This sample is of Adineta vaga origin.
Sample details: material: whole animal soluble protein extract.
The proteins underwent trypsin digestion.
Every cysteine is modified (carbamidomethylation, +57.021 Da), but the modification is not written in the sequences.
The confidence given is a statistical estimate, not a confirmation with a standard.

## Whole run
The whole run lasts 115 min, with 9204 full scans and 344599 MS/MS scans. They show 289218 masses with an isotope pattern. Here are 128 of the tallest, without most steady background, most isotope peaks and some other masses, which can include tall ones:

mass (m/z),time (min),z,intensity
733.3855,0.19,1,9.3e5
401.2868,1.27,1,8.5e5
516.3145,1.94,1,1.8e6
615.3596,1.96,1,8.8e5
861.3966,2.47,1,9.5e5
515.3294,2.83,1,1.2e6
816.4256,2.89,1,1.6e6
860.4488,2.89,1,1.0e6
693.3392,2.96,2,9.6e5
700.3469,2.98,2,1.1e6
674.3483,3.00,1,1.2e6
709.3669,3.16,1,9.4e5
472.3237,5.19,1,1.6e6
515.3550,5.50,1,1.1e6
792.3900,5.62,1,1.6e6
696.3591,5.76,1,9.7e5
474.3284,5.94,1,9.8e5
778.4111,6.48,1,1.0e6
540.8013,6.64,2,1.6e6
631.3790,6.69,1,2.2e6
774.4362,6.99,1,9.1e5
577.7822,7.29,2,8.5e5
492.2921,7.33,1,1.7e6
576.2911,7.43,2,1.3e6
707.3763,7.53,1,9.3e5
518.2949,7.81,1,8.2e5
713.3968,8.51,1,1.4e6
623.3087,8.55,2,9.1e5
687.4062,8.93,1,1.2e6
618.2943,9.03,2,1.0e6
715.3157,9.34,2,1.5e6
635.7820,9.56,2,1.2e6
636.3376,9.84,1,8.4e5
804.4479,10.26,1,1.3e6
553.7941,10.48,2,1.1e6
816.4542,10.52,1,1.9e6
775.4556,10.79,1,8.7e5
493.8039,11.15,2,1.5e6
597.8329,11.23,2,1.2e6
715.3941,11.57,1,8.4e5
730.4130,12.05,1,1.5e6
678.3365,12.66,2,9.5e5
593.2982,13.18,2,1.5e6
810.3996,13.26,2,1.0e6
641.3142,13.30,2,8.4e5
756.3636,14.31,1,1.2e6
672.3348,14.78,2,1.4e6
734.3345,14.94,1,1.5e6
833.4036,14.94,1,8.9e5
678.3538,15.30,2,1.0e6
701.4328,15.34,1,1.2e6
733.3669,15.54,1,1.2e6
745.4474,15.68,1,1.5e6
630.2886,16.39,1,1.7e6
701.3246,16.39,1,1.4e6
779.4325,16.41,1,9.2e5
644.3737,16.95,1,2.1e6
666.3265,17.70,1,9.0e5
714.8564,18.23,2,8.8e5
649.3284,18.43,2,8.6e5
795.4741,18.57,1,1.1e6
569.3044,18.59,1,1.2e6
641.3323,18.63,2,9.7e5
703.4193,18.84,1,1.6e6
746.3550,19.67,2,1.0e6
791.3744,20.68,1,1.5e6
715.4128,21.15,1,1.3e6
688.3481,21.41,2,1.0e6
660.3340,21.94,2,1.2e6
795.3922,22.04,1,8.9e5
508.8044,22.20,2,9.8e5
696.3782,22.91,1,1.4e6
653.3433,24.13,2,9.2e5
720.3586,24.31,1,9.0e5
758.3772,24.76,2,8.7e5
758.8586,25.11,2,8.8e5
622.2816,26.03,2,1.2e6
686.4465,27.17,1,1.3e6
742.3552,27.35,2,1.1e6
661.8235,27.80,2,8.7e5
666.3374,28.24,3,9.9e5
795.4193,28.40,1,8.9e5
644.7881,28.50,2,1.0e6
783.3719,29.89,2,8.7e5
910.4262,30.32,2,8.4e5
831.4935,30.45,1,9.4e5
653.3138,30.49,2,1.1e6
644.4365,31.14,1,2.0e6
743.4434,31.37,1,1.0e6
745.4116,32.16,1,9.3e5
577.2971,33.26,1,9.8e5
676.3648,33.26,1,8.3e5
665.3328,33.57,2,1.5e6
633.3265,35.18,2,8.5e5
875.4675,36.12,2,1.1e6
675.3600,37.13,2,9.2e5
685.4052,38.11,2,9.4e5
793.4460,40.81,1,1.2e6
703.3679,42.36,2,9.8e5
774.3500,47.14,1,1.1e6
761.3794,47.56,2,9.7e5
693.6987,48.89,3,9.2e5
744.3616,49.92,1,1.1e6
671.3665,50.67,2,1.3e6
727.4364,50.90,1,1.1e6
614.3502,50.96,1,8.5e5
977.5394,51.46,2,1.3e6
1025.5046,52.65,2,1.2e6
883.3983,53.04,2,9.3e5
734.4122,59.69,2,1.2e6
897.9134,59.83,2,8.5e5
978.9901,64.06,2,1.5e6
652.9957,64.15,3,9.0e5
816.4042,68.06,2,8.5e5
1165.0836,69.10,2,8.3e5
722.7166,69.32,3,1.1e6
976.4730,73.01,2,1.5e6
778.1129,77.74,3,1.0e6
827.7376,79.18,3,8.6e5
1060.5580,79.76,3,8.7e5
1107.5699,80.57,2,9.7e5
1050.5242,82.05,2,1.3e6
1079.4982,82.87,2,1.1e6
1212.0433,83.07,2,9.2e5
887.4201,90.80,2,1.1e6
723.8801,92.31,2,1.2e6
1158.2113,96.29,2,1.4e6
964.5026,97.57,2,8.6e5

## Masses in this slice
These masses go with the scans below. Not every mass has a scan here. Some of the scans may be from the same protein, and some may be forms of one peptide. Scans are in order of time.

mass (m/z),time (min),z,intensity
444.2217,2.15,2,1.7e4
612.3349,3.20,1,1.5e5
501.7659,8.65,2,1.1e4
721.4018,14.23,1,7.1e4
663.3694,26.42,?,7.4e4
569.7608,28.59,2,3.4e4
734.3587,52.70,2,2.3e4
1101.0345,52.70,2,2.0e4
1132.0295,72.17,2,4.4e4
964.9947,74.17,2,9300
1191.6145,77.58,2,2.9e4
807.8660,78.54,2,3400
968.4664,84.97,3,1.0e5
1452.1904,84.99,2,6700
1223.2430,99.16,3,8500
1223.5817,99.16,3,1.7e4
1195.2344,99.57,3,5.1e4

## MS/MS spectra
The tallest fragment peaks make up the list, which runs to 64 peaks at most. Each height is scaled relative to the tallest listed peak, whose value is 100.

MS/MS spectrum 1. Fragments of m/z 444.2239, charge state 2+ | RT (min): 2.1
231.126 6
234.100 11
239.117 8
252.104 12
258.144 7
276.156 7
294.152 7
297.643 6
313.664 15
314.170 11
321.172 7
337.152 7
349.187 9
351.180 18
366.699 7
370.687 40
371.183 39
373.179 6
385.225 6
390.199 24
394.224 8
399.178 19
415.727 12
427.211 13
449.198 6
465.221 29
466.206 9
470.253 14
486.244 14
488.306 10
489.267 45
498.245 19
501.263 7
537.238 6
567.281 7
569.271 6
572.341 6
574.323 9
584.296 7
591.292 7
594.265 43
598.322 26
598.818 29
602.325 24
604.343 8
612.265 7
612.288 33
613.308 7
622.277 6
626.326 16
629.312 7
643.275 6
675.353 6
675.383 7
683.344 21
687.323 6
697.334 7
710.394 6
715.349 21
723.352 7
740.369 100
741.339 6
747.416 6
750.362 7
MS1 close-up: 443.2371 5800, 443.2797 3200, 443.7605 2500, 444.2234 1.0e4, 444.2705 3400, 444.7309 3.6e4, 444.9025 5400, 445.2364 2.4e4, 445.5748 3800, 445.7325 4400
Ranked matches:
  FGGHVNEK | almost certain, 99%
Ions assigned: y(2)-H2O = 258.144, y(2) = 276.156, b(6)-H2O^2 = 297.643, y(5)^2 = 313.664, int. HVN = 351.180, y(7)^2 = 370.687, a(4) = 371.183, y(3) = 390.199, b(4) = 399.178, a(5) = 470.253, y(4) = 489.267, b(5) = 498.245, a(6) = 584.296, b(6) = 612.288, y(5) = 626.326, y(6) = 683.344, y(7)-NH3 = 723.352, y(7) = 740.369, b(7) = 741.339

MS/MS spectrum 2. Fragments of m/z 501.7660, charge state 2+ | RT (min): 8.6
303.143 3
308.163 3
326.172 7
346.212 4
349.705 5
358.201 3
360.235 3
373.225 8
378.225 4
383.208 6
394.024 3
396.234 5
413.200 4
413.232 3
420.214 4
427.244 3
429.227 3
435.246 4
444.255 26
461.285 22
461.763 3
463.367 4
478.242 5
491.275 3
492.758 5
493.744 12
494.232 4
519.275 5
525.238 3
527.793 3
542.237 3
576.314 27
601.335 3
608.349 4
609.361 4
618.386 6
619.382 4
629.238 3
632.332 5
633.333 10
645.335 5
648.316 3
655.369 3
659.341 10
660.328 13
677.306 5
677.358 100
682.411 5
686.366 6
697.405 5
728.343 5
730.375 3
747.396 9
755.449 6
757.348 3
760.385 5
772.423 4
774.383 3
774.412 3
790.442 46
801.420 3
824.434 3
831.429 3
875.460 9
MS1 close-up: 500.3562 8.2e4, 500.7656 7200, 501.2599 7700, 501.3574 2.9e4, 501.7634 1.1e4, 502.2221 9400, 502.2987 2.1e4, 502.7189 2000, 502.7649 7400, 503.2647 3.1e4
Ranked matches:
  DPITDTGKR | almost certain, 99%
Ions assigned: b(3)-H2O = 308.163, b(3) = 326.172, y(3) = 360.235, y(8)-H2O^2 = 435.246, y(8)^2 = 444.255, y(4) = 461.285, prec-H2O^2 = 492.758, b(5) = 542.237, y(5) = 576.314, y(6)-H2O = 659.341, y(6)-NH3 = 660.328, y(6) = 677.358, y(7)-H2O = 772.423, y(7) = 790.442

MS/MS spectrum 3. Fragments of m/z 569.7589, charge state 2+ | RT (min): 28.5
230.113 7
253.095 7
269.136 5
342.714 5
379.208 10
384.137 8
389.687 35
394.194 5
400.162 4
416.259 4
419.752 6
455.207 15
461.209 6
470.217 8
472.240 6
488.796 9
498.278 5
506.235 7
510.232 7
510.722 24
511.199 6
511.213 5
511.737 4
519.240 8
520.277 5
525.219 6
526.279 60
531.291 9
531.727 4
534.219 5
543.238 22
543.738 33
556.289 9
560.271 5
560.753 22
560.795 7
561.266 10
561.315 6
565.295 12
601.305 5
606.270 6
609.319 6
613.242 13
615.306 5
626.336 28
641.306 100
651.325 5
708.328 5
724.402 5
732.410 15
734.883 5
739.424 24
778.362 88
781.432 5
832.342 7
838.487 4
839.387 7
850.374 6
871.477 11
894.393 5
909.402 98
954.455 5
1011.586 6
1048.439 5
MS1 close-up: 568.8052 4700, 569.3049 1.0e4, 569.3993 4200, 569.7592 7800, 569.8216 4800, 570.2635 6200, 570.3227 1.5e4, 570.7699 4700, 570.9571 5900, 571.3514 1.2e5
Ranked matches:
  TQMHDFGFR | almost certain, 99%
Ions assigned: b(2) = 230.113, int. HD = 253.095, y(3) = 379.208, int. MHD = 384.137, y(6)^2 = 389.687, b(7)-H2O^2 = 400.162, y(7)^2 = 455.207, y(8)-H2O^2 = 510.232, y(8)-NH3^2 = 510.722, y(8)^2 = 519.240, y(4) = 526.279, prec-H2O^2 = 560.753, b(5) = 613.242, y(5) = 641.306, y(6) = 778.362, y(7) = 909.402

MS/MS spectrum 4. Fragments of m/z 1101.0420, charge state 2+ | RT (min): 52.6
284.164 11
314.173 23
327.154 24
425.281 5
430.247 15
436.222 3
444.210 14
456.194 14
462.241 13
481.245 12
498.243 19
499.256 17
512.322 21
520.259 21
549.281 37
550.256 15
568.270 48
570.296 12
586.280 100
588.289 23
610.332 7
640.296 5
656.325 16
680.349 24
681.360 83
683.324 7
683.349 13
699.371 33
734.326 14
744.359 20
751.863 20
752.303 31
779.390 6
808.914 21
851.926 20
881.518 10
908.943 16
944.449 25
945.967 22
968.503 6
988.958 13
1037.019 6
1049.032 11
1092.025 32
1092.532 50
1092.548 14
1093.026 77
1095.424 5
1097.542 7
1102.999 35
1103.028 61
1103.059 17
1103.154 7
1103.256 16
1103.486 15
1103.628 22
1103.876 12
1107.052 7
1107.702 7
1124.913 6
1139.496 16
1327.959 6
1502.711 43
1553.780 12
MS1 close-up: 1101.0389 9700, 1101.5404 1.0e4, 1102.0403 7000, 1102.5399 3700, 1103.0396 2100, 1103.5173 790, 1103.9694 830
Ranked matches:
  EIAANSIPASE[Methyl]HSTMVSWTR | less likely, 35%
Ions assigned: b(3) = 314.173, y(3) = 462.241, b(5)-H2O = 481.245, b(5) = 499.256, y(4) = 549.281, b(6)-H2O = 568.270, b(6) = 586.280, b(7)-H2O = 681.360, b(7) = 699.371, y(13)^2 = 751.863, y(6) = 779.390, y(15)^2 = 851.926, y(16)^2 = 908.943, y(17)^2 = 944.449, prec-H2O^2 = 1092.025, prec-NH3^2 = 1092.532, prec-NH3^2 iso1 = 1093.026, b(11) = 1097.542, y(13) = 1502.711

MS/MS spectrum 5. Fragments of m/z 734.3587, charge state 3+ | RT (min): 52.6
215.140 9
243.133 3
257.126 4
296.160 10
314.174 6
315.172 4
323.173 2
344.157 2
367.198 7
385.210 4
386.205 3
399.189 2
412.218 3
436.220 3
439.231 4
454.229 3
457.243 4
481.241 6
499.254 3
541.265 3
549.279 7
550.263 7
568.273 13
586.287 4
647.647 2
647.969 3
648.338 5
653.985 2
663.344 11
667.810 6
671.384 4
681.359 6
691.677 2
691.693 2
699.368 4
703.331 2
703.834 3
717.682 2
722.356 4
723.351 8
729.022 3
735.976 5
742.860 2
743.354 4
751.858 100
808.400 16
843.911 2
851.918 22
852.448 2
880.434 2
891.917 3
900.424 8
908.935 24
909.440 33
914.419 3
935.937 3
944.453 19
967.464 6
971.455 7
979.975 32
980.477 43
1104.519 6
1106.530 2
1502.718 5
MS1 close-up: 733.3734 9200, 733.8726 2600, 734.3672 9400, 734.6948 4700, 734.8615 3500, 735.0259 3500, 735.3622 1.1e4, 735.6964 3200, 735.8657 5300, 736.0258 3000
Ranked matches:
  EIAANSIPASE[Methyl]HSTMVSWTR | highly likely, 85%
Ions assigned: a(2) = 215.140, b(2) = 243.133, int. AAN = 257.126, b(3)-H2O = 296.160, b(3) = 314.174, int. AANS = 344.157, b(4)-H2O = 367.198, b(4) = 385.210, int. ANSI = 386.205, int. PASE[Methyl] = 399.189, int. NSIP = 412.218, b(5)-H2O = 481.241, b(5) = 499.254, y(4) = 549.279, b(6)-H2O = 568.273, b(6) = 586.287, y(5) = 648.338, y(11)^2 = 667.810, b(7)-H2O = 681.359, b(7) = 699.368, y(12)^2 = 703.331, y(12)^2 iso1 = 703.834, y(13)-H2O^2 = 742.860, y(13)-NH3^2 = 743.354, y(13)^2 = 751.858, y(14)^2 = 808.400, y(15)^2 = 851.918, y(7) = 880.434, y(16)-NH3^2 = 900.424, y(16)^2 = 908.935, y(16)^2 iso1 = 909.440, y(17)-NH3^2 = 935.937, y(17)^2 = 944.453, y(8) = 967.464, y(18)-NH3^2 = 971.455, y(18)^2 = 979.975, y(18)^2 iso1 = 980.477, y(9) = 1104.519, y(13) = 1502.718

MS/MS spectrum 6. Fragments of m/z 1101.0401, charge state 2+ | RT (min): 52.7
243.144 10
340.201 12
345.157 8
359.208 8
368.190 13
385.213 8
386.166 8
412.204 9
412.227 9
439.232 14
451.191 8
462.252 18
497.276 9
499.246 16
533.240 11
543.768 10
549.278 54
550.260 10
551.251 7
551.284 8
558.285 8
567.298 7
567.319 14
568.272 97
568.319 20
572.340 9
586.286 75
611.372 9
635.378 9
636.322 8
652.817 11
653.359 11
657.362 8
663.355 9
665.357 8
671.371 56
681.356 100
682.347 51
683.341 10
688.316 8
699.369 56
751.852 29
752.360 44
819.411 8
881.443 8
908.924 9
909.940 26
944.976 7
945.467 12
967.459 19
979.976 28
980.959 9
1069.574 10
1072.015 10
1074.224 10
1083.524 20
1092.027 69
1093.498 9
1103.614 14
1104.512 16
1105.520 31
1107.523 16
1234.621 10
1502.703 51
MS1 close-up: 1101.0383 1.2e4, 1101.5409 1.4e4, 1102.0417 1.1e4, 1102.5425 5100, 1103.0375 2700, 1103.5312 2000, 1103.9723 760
Ranked matches:
  EIAANSIPASE[Methyl]HSTMVSWTR | less likely, 35%
Ions assigned: b(4) = 385.213, y(3) = 462.252, b(5) = 499.246, y(4) = 549.278, a(6) = 558.285, b(6)-H2O = 568.272, b(6) = 586.286, b(13)-NH3^2 = 652.817, a(7) = 671.371, b(7)-H2O = 681.356, b(7)-NH3 = 682.347, b(7) = 699.369, y(13)^2 = 751.852, y(13)^2 iso1 = 752.360, y(16)^2 = 908.924, y(8) = 967.459, y(18)^2 = 979.976, prec-H2O^2 = 1092.027, y(9) = 1104.512, b(12) = 1234.621, y(13) = 1502.703

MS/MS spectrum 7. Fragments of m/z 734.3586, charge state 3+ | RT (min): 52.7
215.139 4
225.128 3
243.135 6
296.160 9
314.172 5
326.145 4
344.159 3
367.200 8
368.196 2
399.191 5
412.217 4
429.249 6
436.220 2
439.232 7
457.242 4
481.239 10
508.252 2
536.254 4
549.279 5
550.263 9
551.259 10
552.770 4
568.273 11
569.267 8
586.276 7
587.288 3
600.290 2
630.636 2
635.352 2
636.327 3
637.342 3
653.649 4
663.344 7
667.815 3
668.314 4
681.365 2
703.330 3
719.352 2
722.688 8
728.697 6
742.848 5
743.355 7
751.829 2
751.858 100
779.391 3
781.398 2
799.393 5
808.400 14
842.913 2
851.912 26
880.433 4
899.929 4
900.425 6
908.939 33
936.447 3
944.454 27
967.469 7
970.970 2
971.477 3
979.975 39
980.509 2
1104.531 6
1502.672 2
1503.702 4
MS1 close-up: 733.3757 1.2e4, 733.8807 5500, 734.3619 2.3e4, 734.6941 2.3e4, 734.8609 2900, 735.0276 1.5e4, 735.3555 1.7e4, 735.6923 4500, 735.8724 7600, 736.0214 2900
Same precursor as scan 5 and at about the same time. Recurring here: that scan's y(11)^2, y(12)^2, y(13)^2, y(14)^2, y(15)^2, y(16)^2, y(17)^2 and y(18)^2.
Ranked matches:
  EIAANSIPASE[Methyl]HSTMVSWTR | highly likely, 90%
Ions assigned: a(2) = 215.139, b(2) = 243.135, b(3)-H2O = 296.160, b(3) = 314.172, int. HST = 326.145, int. AANS = 344.159, b(4)-H2O = 367.200, int. PASE[Methyl] = 399.191, int. NSIP = 412.217, b(5)-H2O = 481.239, y(4) = 549.279, y(9)^2 = 552.770, b(6)-H2O = 568.273, b(6) = 586.276, y(18)^3 = 653.649, y(11)^2 = 667.815, y(11)^2 iso1 = 668.314, b(7)-H2O = 681.365, y(12)^2 = 703.330, y(13)-H2O^2 = 742.848, y(13)-H2O^2 iso1 = 743.355, y(13)^2 = 751.858, y(6) = 779.391, y(14)-H2O^2 = 799.393, y(14)^2 = 808.400, y(15)-H2O^2 = 842.913, y(15)^2 = 851.912, y(7) = 880.433, y(16)-H2O^2 = 899.929, y(16)-NH3^2 = 900.425, y(16)^2 = 908.939, y(17)^2 = 944.454, y(8) = 967.469, y(18)-H2O^2 = 970.970, y(18)-H2O^2 iso1 = 971.477, y(18)^2 = 979.975, y(9) = 1104.531

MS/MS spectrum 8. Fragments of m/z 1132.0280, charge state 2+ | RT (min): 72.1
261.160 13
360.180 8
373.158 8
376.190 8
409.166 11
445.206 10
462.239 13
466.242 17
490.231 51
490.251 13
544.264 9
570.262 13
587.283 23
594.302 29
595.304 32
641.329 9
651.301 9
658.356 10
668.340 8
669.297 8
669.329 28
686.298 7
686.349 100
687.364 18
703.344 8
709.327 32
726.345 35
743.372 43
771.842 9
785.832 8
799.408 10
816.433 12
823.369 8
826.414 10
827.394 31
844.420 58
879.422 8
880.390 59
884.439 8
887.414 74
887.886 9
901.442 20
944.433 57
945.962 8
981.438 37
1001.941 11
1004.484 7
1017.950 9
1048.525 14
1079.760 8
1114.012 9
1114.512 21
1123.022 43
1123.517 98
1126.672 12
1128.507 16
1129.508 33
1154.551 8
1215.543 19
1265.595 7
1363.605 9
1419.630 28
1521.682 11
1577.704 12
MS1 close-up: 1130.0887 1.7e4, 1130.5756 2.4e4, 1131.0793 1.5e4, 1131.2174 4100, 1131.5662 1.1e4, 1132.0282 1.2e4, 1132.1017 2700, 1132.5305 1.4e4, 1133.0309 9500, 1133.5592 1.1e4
Ranked matches:
  FIDNPVGTGFSFTGNDQGYAR | almost certain, 99%
Ions assigned: b(2) = 261.160, b(3) = 376.190, y(4) = 466.242, b(4) = 490.231, b(5)-NH3 = 570.262, b(5) = 587.283, y(5) = 594.302, a(6) = 658.356, b(6)-H2O = 668.340, b(6)-NH3 = 669.329, b(6) = 686.349, y(6) = 709.327, b(7)-NH3 = 726.345, b(7) = 743.372, y(7) = 823.369, b(8)-H2O = 826.414, b(8)-NH3 = 827.394, b(8) = 844.420, y(8) = 880.390, y(17)^2 = 887.414, b(9) = 901.442, y(18)^2 = 944.433, y(9) = 981.438, y(19)^2 = 1001.941, prec-H2O^2 = 1123.022, prec-NH3^2 = 1123.517, y(10) = 1128.507, y(11) = 1215.543, b(12)-NH3 = 1265.595, y(13) = 1419.630, y(15) = 1577.704

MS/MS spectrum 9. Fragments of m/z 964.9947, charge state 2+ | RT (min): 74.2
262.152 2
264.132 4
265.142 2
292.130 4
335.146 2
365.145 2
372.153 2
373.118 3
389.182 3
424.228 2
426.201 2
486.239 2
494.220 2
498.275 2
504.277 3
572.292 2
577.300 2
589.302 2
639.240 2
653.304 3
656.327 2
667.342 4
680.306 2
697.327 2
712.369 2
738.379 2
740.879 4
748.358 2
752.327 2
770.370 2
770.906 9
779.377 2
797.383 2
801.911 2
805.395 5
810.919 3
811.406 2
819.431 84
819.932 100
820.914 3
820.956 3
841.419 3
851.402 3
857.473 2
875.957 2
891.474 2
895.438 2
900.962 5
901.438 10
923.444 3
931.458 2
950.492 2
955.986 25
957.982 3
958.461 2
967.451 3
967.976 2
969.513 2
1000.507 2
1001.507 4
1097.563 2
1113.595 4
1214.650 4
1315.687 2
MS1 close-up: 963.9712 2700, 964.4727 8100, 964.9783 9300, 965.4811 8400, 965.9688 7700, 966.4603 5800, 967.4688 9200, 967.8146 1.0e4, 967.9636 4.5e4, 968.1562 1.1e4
Ranked matches:
  QYPPQTTLVYAYLESR | almost certain, 99%
Ions assigned: y(2) = 262.152, a(2) = 264.132, b(2) = 292.130, b(3)-NH3 = 372.153, b(3) = 389.182, b(4) = 486.239, y(4) = 504.277, y(5) = 667.342, b(6)-H2O = 697.327, y(6) = 738.379, y(13)^2 = 770.906, y(14)-NH3^2 = 810.919, y(14)^2 = 819.431, y(14)^2 iso1 = 819.932, y(15)^2 = 900.962, y(7) = 901.438, prec-H2O^2 = 955.986, y(8) = 1000.507, y(9) = 1113.595, y(10) = 1214.650, y(11) = 1315.687

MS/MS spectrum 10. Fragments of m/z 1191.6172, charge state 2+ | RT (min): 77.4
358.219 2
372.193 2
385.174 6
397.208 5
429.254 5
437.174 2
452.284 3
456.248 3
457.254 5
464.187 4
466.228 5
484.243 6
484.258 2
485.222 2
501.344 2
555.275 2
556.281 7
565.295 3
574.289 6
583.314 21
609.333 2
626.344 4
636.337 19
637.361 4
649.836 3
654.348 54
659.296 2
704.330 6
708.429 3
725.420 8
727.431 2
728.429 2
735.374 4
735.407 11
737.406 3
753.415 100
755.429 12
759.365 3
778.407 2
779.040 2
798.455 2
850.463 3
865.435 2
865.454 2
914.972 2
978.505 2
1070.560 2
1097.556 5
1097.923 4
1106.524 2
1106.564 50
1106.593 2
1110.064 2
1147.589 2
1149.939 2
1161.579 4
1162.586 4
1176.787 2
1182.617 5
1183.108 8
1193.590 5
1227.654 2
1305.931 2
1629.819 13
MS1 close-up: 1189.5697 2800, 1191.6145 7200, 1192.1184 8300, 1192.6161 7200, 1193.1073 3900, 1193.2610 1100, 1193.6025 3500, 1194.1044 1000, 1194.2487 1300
Ranked matches:
  AVPEGTVVPTGNVLMTIENTDPK | highly likely, 90%
Ions assigned: int. PEGT = 385.174, b(4) = 397.208, int. PEGTV = 484.243, b(6) = 555.275, y(5)-H2O = 556.281, y(5) = 574.289, int. PEGTVV = 583.314, b(7)-H2O = 636.337, b(7) = 654.348, a(8) = 725.420, b(8)-H2O = 735.407, b(8) = 753.415, b(9) = 850.463, y(21)-H2O^2 = 1097.556, y(21)^2 = 1106.564, y(22)-NH3^2 = 1147.589, y(10) = 1161.579, y(10) iso1 = 1162.586, prec-H2O^2 = 1182.617, prec-NH3^2 = 1183.108, y(15) = 1629.819

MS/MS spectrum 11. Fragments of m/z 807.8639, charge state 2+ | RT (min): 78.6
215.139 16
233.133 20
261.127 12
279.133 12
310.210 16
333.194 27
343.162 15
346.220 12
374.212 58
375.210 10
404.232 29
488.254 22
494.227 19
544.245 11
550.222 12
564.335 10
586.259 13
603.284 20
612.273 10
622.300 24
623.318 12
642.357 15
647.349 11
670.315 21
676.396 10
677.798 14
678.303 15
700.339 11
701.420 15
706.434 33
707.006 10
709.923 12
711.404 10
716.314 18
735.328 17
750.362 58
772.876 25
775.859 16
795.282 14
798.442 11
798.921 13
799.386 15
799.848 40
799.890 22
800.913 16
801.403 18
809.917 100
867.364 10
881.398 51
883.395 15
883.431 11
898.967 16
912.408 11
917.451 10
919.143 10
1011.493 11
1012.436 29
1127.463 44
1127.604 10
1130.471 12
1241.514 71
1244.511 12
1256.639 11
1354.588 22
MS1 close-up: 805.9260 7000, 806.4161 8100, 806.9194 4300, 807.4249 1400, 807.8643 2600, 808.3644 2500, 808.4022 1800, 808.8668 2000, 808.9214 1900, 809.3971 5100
Ranked matches: no reliable match

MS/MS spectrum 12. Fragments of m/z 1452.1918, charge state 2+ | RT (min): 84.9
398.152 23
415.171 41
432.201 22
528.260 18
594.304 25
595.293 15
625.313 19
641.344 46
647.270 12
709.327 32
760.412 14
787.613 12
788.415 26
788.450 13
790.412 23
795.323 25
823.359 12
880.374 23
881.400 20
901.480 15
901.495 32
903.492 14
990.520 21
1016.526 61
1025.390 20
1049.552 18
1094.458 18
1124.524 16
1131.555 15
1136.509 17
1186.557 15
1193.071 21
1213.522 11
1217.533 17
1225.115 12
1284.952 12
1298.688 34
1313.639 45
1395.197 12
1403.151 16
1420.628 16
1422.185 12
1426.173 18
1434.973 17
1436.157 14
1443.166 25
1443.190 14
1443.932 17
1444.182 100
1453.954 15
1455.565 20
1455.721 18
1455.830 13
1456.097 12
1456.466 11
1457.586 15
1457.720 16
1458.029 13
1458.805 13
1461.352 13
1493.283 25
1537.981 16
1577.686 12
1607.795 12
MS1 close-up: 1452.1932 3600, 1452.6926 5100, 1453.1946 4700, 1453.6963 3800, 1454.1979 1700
Against scan 8, the neutral mass is about 640.33 Da heavier. Shared peaks include that scan's y(5), y(6), y(7), y(8) and y(15). Moved by the same mass: that scan's b(2) to 901.495 (b(7) here), b(3) to 1016.526 (b(8) here).
Ranked matches:
  NYHLIFIDNPVGTGFSFTGNDQGYAR | almost certain, 99%
Ions assigned: b(3)-NH3 = 398.152, b(3) = 415.171, b(4) = 528.260, y(5) = 594.304, b(5) = 641.344, y(6) = 709.327, a(6) = 760.412, b(6) = 788.415, y(7) = 823.359, y(8) = 880.374, b(7) = 901.495, b(8) = 1016.526, y(24)^2 = 1313.639, y(25)^2 = 1395.197, prec-H2O^2 = 1443.190, y(15) = 1577.686

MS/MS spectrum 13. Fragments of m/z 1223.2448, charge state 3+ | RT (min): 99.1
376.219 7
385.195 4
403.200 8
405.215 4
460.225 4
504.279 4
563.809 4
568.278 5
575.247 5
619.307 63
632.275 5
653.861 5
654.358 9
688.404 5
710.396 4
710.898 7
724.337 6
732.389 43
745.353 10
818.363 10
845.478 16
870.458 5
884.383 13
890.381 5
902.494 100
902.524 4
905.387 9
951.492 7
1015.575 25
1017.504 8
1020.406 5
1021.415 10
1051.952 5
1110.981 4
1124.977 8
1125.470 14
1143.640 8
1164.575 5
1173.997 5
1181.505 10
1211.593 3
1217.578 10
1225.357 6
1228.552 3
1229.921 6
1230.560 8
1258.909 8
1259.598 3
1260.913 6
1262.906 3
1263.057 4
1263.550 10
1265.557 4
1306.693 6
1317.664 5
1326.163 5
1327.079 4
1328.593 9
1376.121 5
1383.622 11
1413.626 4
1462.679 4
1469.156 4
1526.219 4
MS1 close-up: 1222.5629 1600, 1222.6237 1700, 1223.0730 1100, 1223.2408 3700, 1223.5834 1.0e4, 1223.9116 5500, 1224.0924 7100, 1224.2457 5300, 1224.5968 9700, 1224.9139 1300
Ranked matches:
  GM[Oxidation]TVGDGLCDPIN[Deamidated]QYQYGDFLYQIGLIDQTQK | less likely, 30%
  GM[Oxidation]TVGDGLCDPINQYQYGDFLYQIGLIDQTQK picked at isotope +1 | less likely, 25%
  GM[Oxidation]TVGDGLCDPINQYQ[Deamidated]YGDFLYQIGLIDQTQK | less likely, 10%
  GMTVGDGLCDP[Oxidation]INQYQYGDFLYQIGLIDQTQK picked at isotope +1 | less likely, 10%
Ions assigned (best match): y(3) = 376.219, int. LYQ = 405.215, y(4) = 504.279, y(10)-NH3^2 = 563.809, y(5) = 619.307, y(11)^2 = 653.861, y(12)^2 = 710.396, y(6) = 732.389, int. PIN[Deamidated]QYQ = 745.353, y(7) = 845.478, y(8) = 902.494, y(16)^2 = 951.492, y(9) = 1015.575, y(10) = 1143.640, prec-NH3^3 = 1217.578, y(11) = 1306.693

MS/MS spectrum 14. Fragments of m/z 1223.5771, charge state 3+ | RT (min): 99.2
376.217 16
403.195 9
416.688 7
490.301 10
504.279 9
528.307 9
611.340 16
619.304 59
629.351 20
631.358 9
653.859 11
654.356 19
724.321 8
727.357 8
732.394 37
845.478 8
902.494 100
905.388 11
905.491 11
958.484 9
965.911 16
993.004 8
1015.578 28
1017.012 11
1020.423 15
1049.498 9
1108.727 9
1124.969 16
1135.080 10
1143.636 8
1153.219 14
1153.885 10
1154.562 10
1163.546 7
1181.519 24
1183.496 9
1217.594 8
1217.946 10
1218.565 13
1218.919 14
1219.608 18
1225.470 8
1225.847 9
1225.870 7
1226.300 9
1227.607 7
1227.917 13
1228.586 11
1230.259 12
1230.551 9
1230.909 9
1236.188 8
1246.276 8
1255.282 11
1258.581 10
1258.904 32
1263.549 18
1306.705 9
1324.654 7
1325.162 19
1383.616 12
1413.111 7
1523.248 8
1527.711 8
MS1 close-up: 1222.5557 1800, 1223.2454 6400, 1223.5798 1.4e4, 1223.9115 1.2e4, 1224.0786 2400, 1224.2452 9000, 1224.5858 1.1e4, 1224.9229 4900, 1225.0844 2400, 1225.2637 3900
Ranked matches:
  GM[Oxidation]TVGDGLCDPIN[Deamidated]QYQYGDFLYQIGLIDQTQK picked at isotope +1 | less likely, 35%
  GM[Oxidation]TVGDGLCDPINQYQYGDFLYQIGLIDQTQK picked at isotope +2 | less likely, 25%
  GM[Oxidation]TVGDGLCDPINQYQ[Deamidated]YGDFLYQIGLIDQTQK picked at isotope +1 | less likely, 10%
  GMTVGDGLCDP[Oxidation]INQYQYGDFLYQIGLIDQTQK picked at isotope +2 | less likely, 10%
Ions assigned (best match): y(3) = 376.217, y(4) = 504.279, y(5) = 619.304, y(11)^2 = 653.859, y(11)^2 iso1 = 654.356, y(6) = 732.394, y(7) = 845.478, y(8) = 902.494, y(9) = 1015.578, y(10) = 1143.636, y(20)^2 = 1218.565, y(11) = 1306.705

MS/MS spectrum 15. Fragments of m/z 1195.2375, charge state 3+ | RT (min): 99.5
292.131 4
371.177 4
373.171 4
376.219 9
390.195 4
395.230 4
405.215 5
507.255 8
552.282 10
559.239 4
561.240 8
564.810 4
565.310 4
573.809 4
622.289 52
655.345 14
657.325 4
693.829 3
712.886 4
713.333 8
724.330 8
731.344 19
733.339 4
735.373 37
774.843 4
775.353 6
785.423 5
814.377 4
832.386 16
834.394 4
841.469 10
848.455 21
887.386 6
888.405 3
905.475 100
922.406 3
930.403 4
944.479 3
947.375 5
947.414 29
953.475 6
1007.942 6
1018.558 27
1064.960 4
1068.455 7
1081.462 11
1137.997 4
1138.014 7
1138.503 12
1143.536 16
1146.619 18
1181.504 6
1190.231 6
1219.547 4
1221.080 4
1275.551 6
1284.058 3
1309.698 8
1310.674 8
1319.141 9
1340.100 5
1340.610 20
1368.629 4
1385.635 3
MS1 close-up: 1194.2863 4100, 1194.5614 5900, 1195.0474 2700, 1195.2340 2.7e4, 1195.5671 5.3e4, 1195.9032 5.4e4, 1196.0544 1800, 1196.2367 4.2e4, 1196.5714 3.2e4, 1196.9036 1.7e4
Ranked matches:
  GMSIGDGLTDPVNQYM[Oxidation]YGDFLYQ[Deamidated]IGLIDLTQK picked at isotope +1 | less likely, 30%
  GMSIGDGLTDPVNQYM[Oxidation]YGDFLYQIGLIDLTQK picked at isotope +2 | less likely, 30%
  GMSIGDGLTDPVN[Deamidated]QYM[Oxidation]YGDFLYQIGLIDLTQK picked at isotope +1 | less likely, 10%
The extra dalton could be deamidation or an isotope peak.
Ions assigned (best match): b(4)-H2O = 371.177, y(3) = 376.219, b(8)-H2O = 713.333, b(8) = 731.344, b(9)-H2O = 814.377, b(9) = 832.386, b(10) = 947.414, b(12) = 1143.536, b(14) = 1385.635

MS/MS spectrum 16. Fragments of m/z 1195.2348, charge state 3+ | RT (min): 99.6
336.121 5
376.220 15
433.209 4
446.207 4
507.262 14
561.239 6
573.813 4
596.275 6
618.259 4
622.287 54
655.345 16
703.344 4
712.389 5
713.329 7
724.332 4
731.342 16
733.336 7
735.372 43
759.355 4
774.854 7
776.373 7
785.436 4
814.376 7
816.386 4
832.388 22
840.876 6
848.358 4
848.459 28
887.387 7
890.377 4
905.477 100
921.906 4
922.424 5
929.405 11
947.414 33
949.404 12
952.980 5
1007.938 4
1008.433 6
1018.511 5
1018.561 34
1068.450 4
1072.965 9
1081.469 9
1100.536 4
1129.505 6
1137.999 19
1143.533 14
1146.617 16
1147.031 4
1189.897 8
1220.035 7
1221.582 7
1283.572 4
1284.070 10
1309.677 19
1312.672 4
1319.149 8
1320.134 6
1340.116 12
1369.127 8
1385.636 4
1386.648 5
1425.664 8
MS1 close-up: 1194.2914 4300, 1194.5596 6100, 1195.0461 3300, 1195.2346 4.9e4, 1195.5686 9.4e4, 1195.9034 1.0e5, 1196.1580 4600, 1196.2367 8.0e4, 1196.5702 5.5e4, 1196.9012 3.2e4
Ranked matches:
  GMSIGDGLTDPVNQYM[Oxidation]YGDFLYQ[Deamidated]IGLIDLTQK picked at isotope +1 | about even, 45%
  GMSIGDGLTDPVNQYM[Oxidation]YGDFLYQIGLIDLTQK picked at isotope +2 | about even, 40%
The extra dalton could be deamidation or an isotope peak.
Ions assigned (best match): y(3) = 376.220, b(5) = 446.207, b(6) = 561.239, b(7) = 618.259, a(8) = 703.344, b(8)-H2O = 713.329, b(8) = 731.342, b(9)-H2O = 814.376, b(9) = 832.388, b(10)-H2O = 929.405, b(10) = 947.414, b(12) = 1143.533, b(14) = 1385.636, b(14) iso1 = 1386.648

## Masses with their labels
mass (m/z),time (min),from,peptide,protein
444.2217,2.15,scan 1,FGGHVNEK,Nicotinamide phosphoribosyltransferase (A0A815GY12)
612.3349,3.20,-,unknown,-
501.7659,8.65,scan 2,DPITDTGKR,Nicotinamide phosphoribosyltransferase (A0A815GY12)
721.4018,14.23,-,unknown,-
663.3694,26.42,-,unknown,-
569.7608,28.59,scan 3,TQMHDFGFR,Nicotinamide phosphoribosyltransferase (A0A815GY12)
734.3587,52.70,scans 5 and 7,EIAANSIPASE[Methyl]HSTMVSWTR,Nicotinamide phosphoribosyltransferase (A0A815GY12)
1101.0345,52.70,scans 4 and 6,EIAANSIPASE[Methyl]HSTMVSWTR (only a guess),"Nicotinamide phosphoribosyltransferase (A0A815GY12), if the peptide is right"
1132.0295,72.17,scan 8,FIDNPVGTGFSFTGNDQGYAR,a variant or close relative of Carboxypeptidase (A0A815JX05)
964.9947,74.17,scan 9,QYPPQTTLVYAYLESR,Nicotinamide phosphoribosyltransferase (A0A815GY12)
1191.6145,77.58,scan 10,AVPEGTVVPTGNVLMTIENTDPK,Nicotinamide phosphoribosyltransferase (A0A815GY12)
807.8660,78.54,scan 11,unknown,-
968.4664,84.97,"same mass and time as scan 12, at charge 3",NYHLIFIDNPVGTGFSFTGNDQGYAR,a variant or close relative of Carboxypeptidase (A0A815JX05)
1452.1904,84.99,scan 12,NYHLIFIDNPVGTGFSFTGNDQGYAR,a variant or close relative of Carboxypeptidase (A0A815JX05)
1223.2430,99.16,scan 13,GM[Oxidation]TVGDGLCDPIN[Deamidated]QYQYGDFLYQIGLIDQTQK (only a guess),"a variant or close relative of Carboxypeptidase (A0A815JX05), if the peptide is right"
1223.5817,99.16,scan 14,GM[Oxidation]TVGDGLCDPIN[Deamidated]QYQYGDFLYQIGLIDQTQK picked at isotope +1 (only a guess),"a variant or close relative of Carboxypeptidase (A0A815JX05), if the peptide is right"
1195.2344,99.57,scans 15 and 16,GMSIGDGLTDPVNQYM[Oxidation]YGDFLYQ[Deamidated]IGLIDLTQK picked at isotope +1 (uncertain),a variant or close relative of Carboxypeptidase (A0A815JX05)

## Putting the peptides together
- Scans 1, 2, 3, 5, 7, 9 and 10: 6 peptides of Nicotinamide phosphoribosyltransferase (XAT740_LOCUS31247, A0A815GY12, Adineta ricciae). These scans cover residues 19-34, 102-124, 171-179, 218-237, 312-319 and 397-405 of its 481 residues. Scans 4 and 6 may belong here too.
- Scans 8, 12 and 16: 3 peptides of Carboxypeptidase (XAT740_LOCUS33273, A0A815JX05, Adineta ricciae) or of its close relatives. Scans 13, 14 and 15 may belong here too.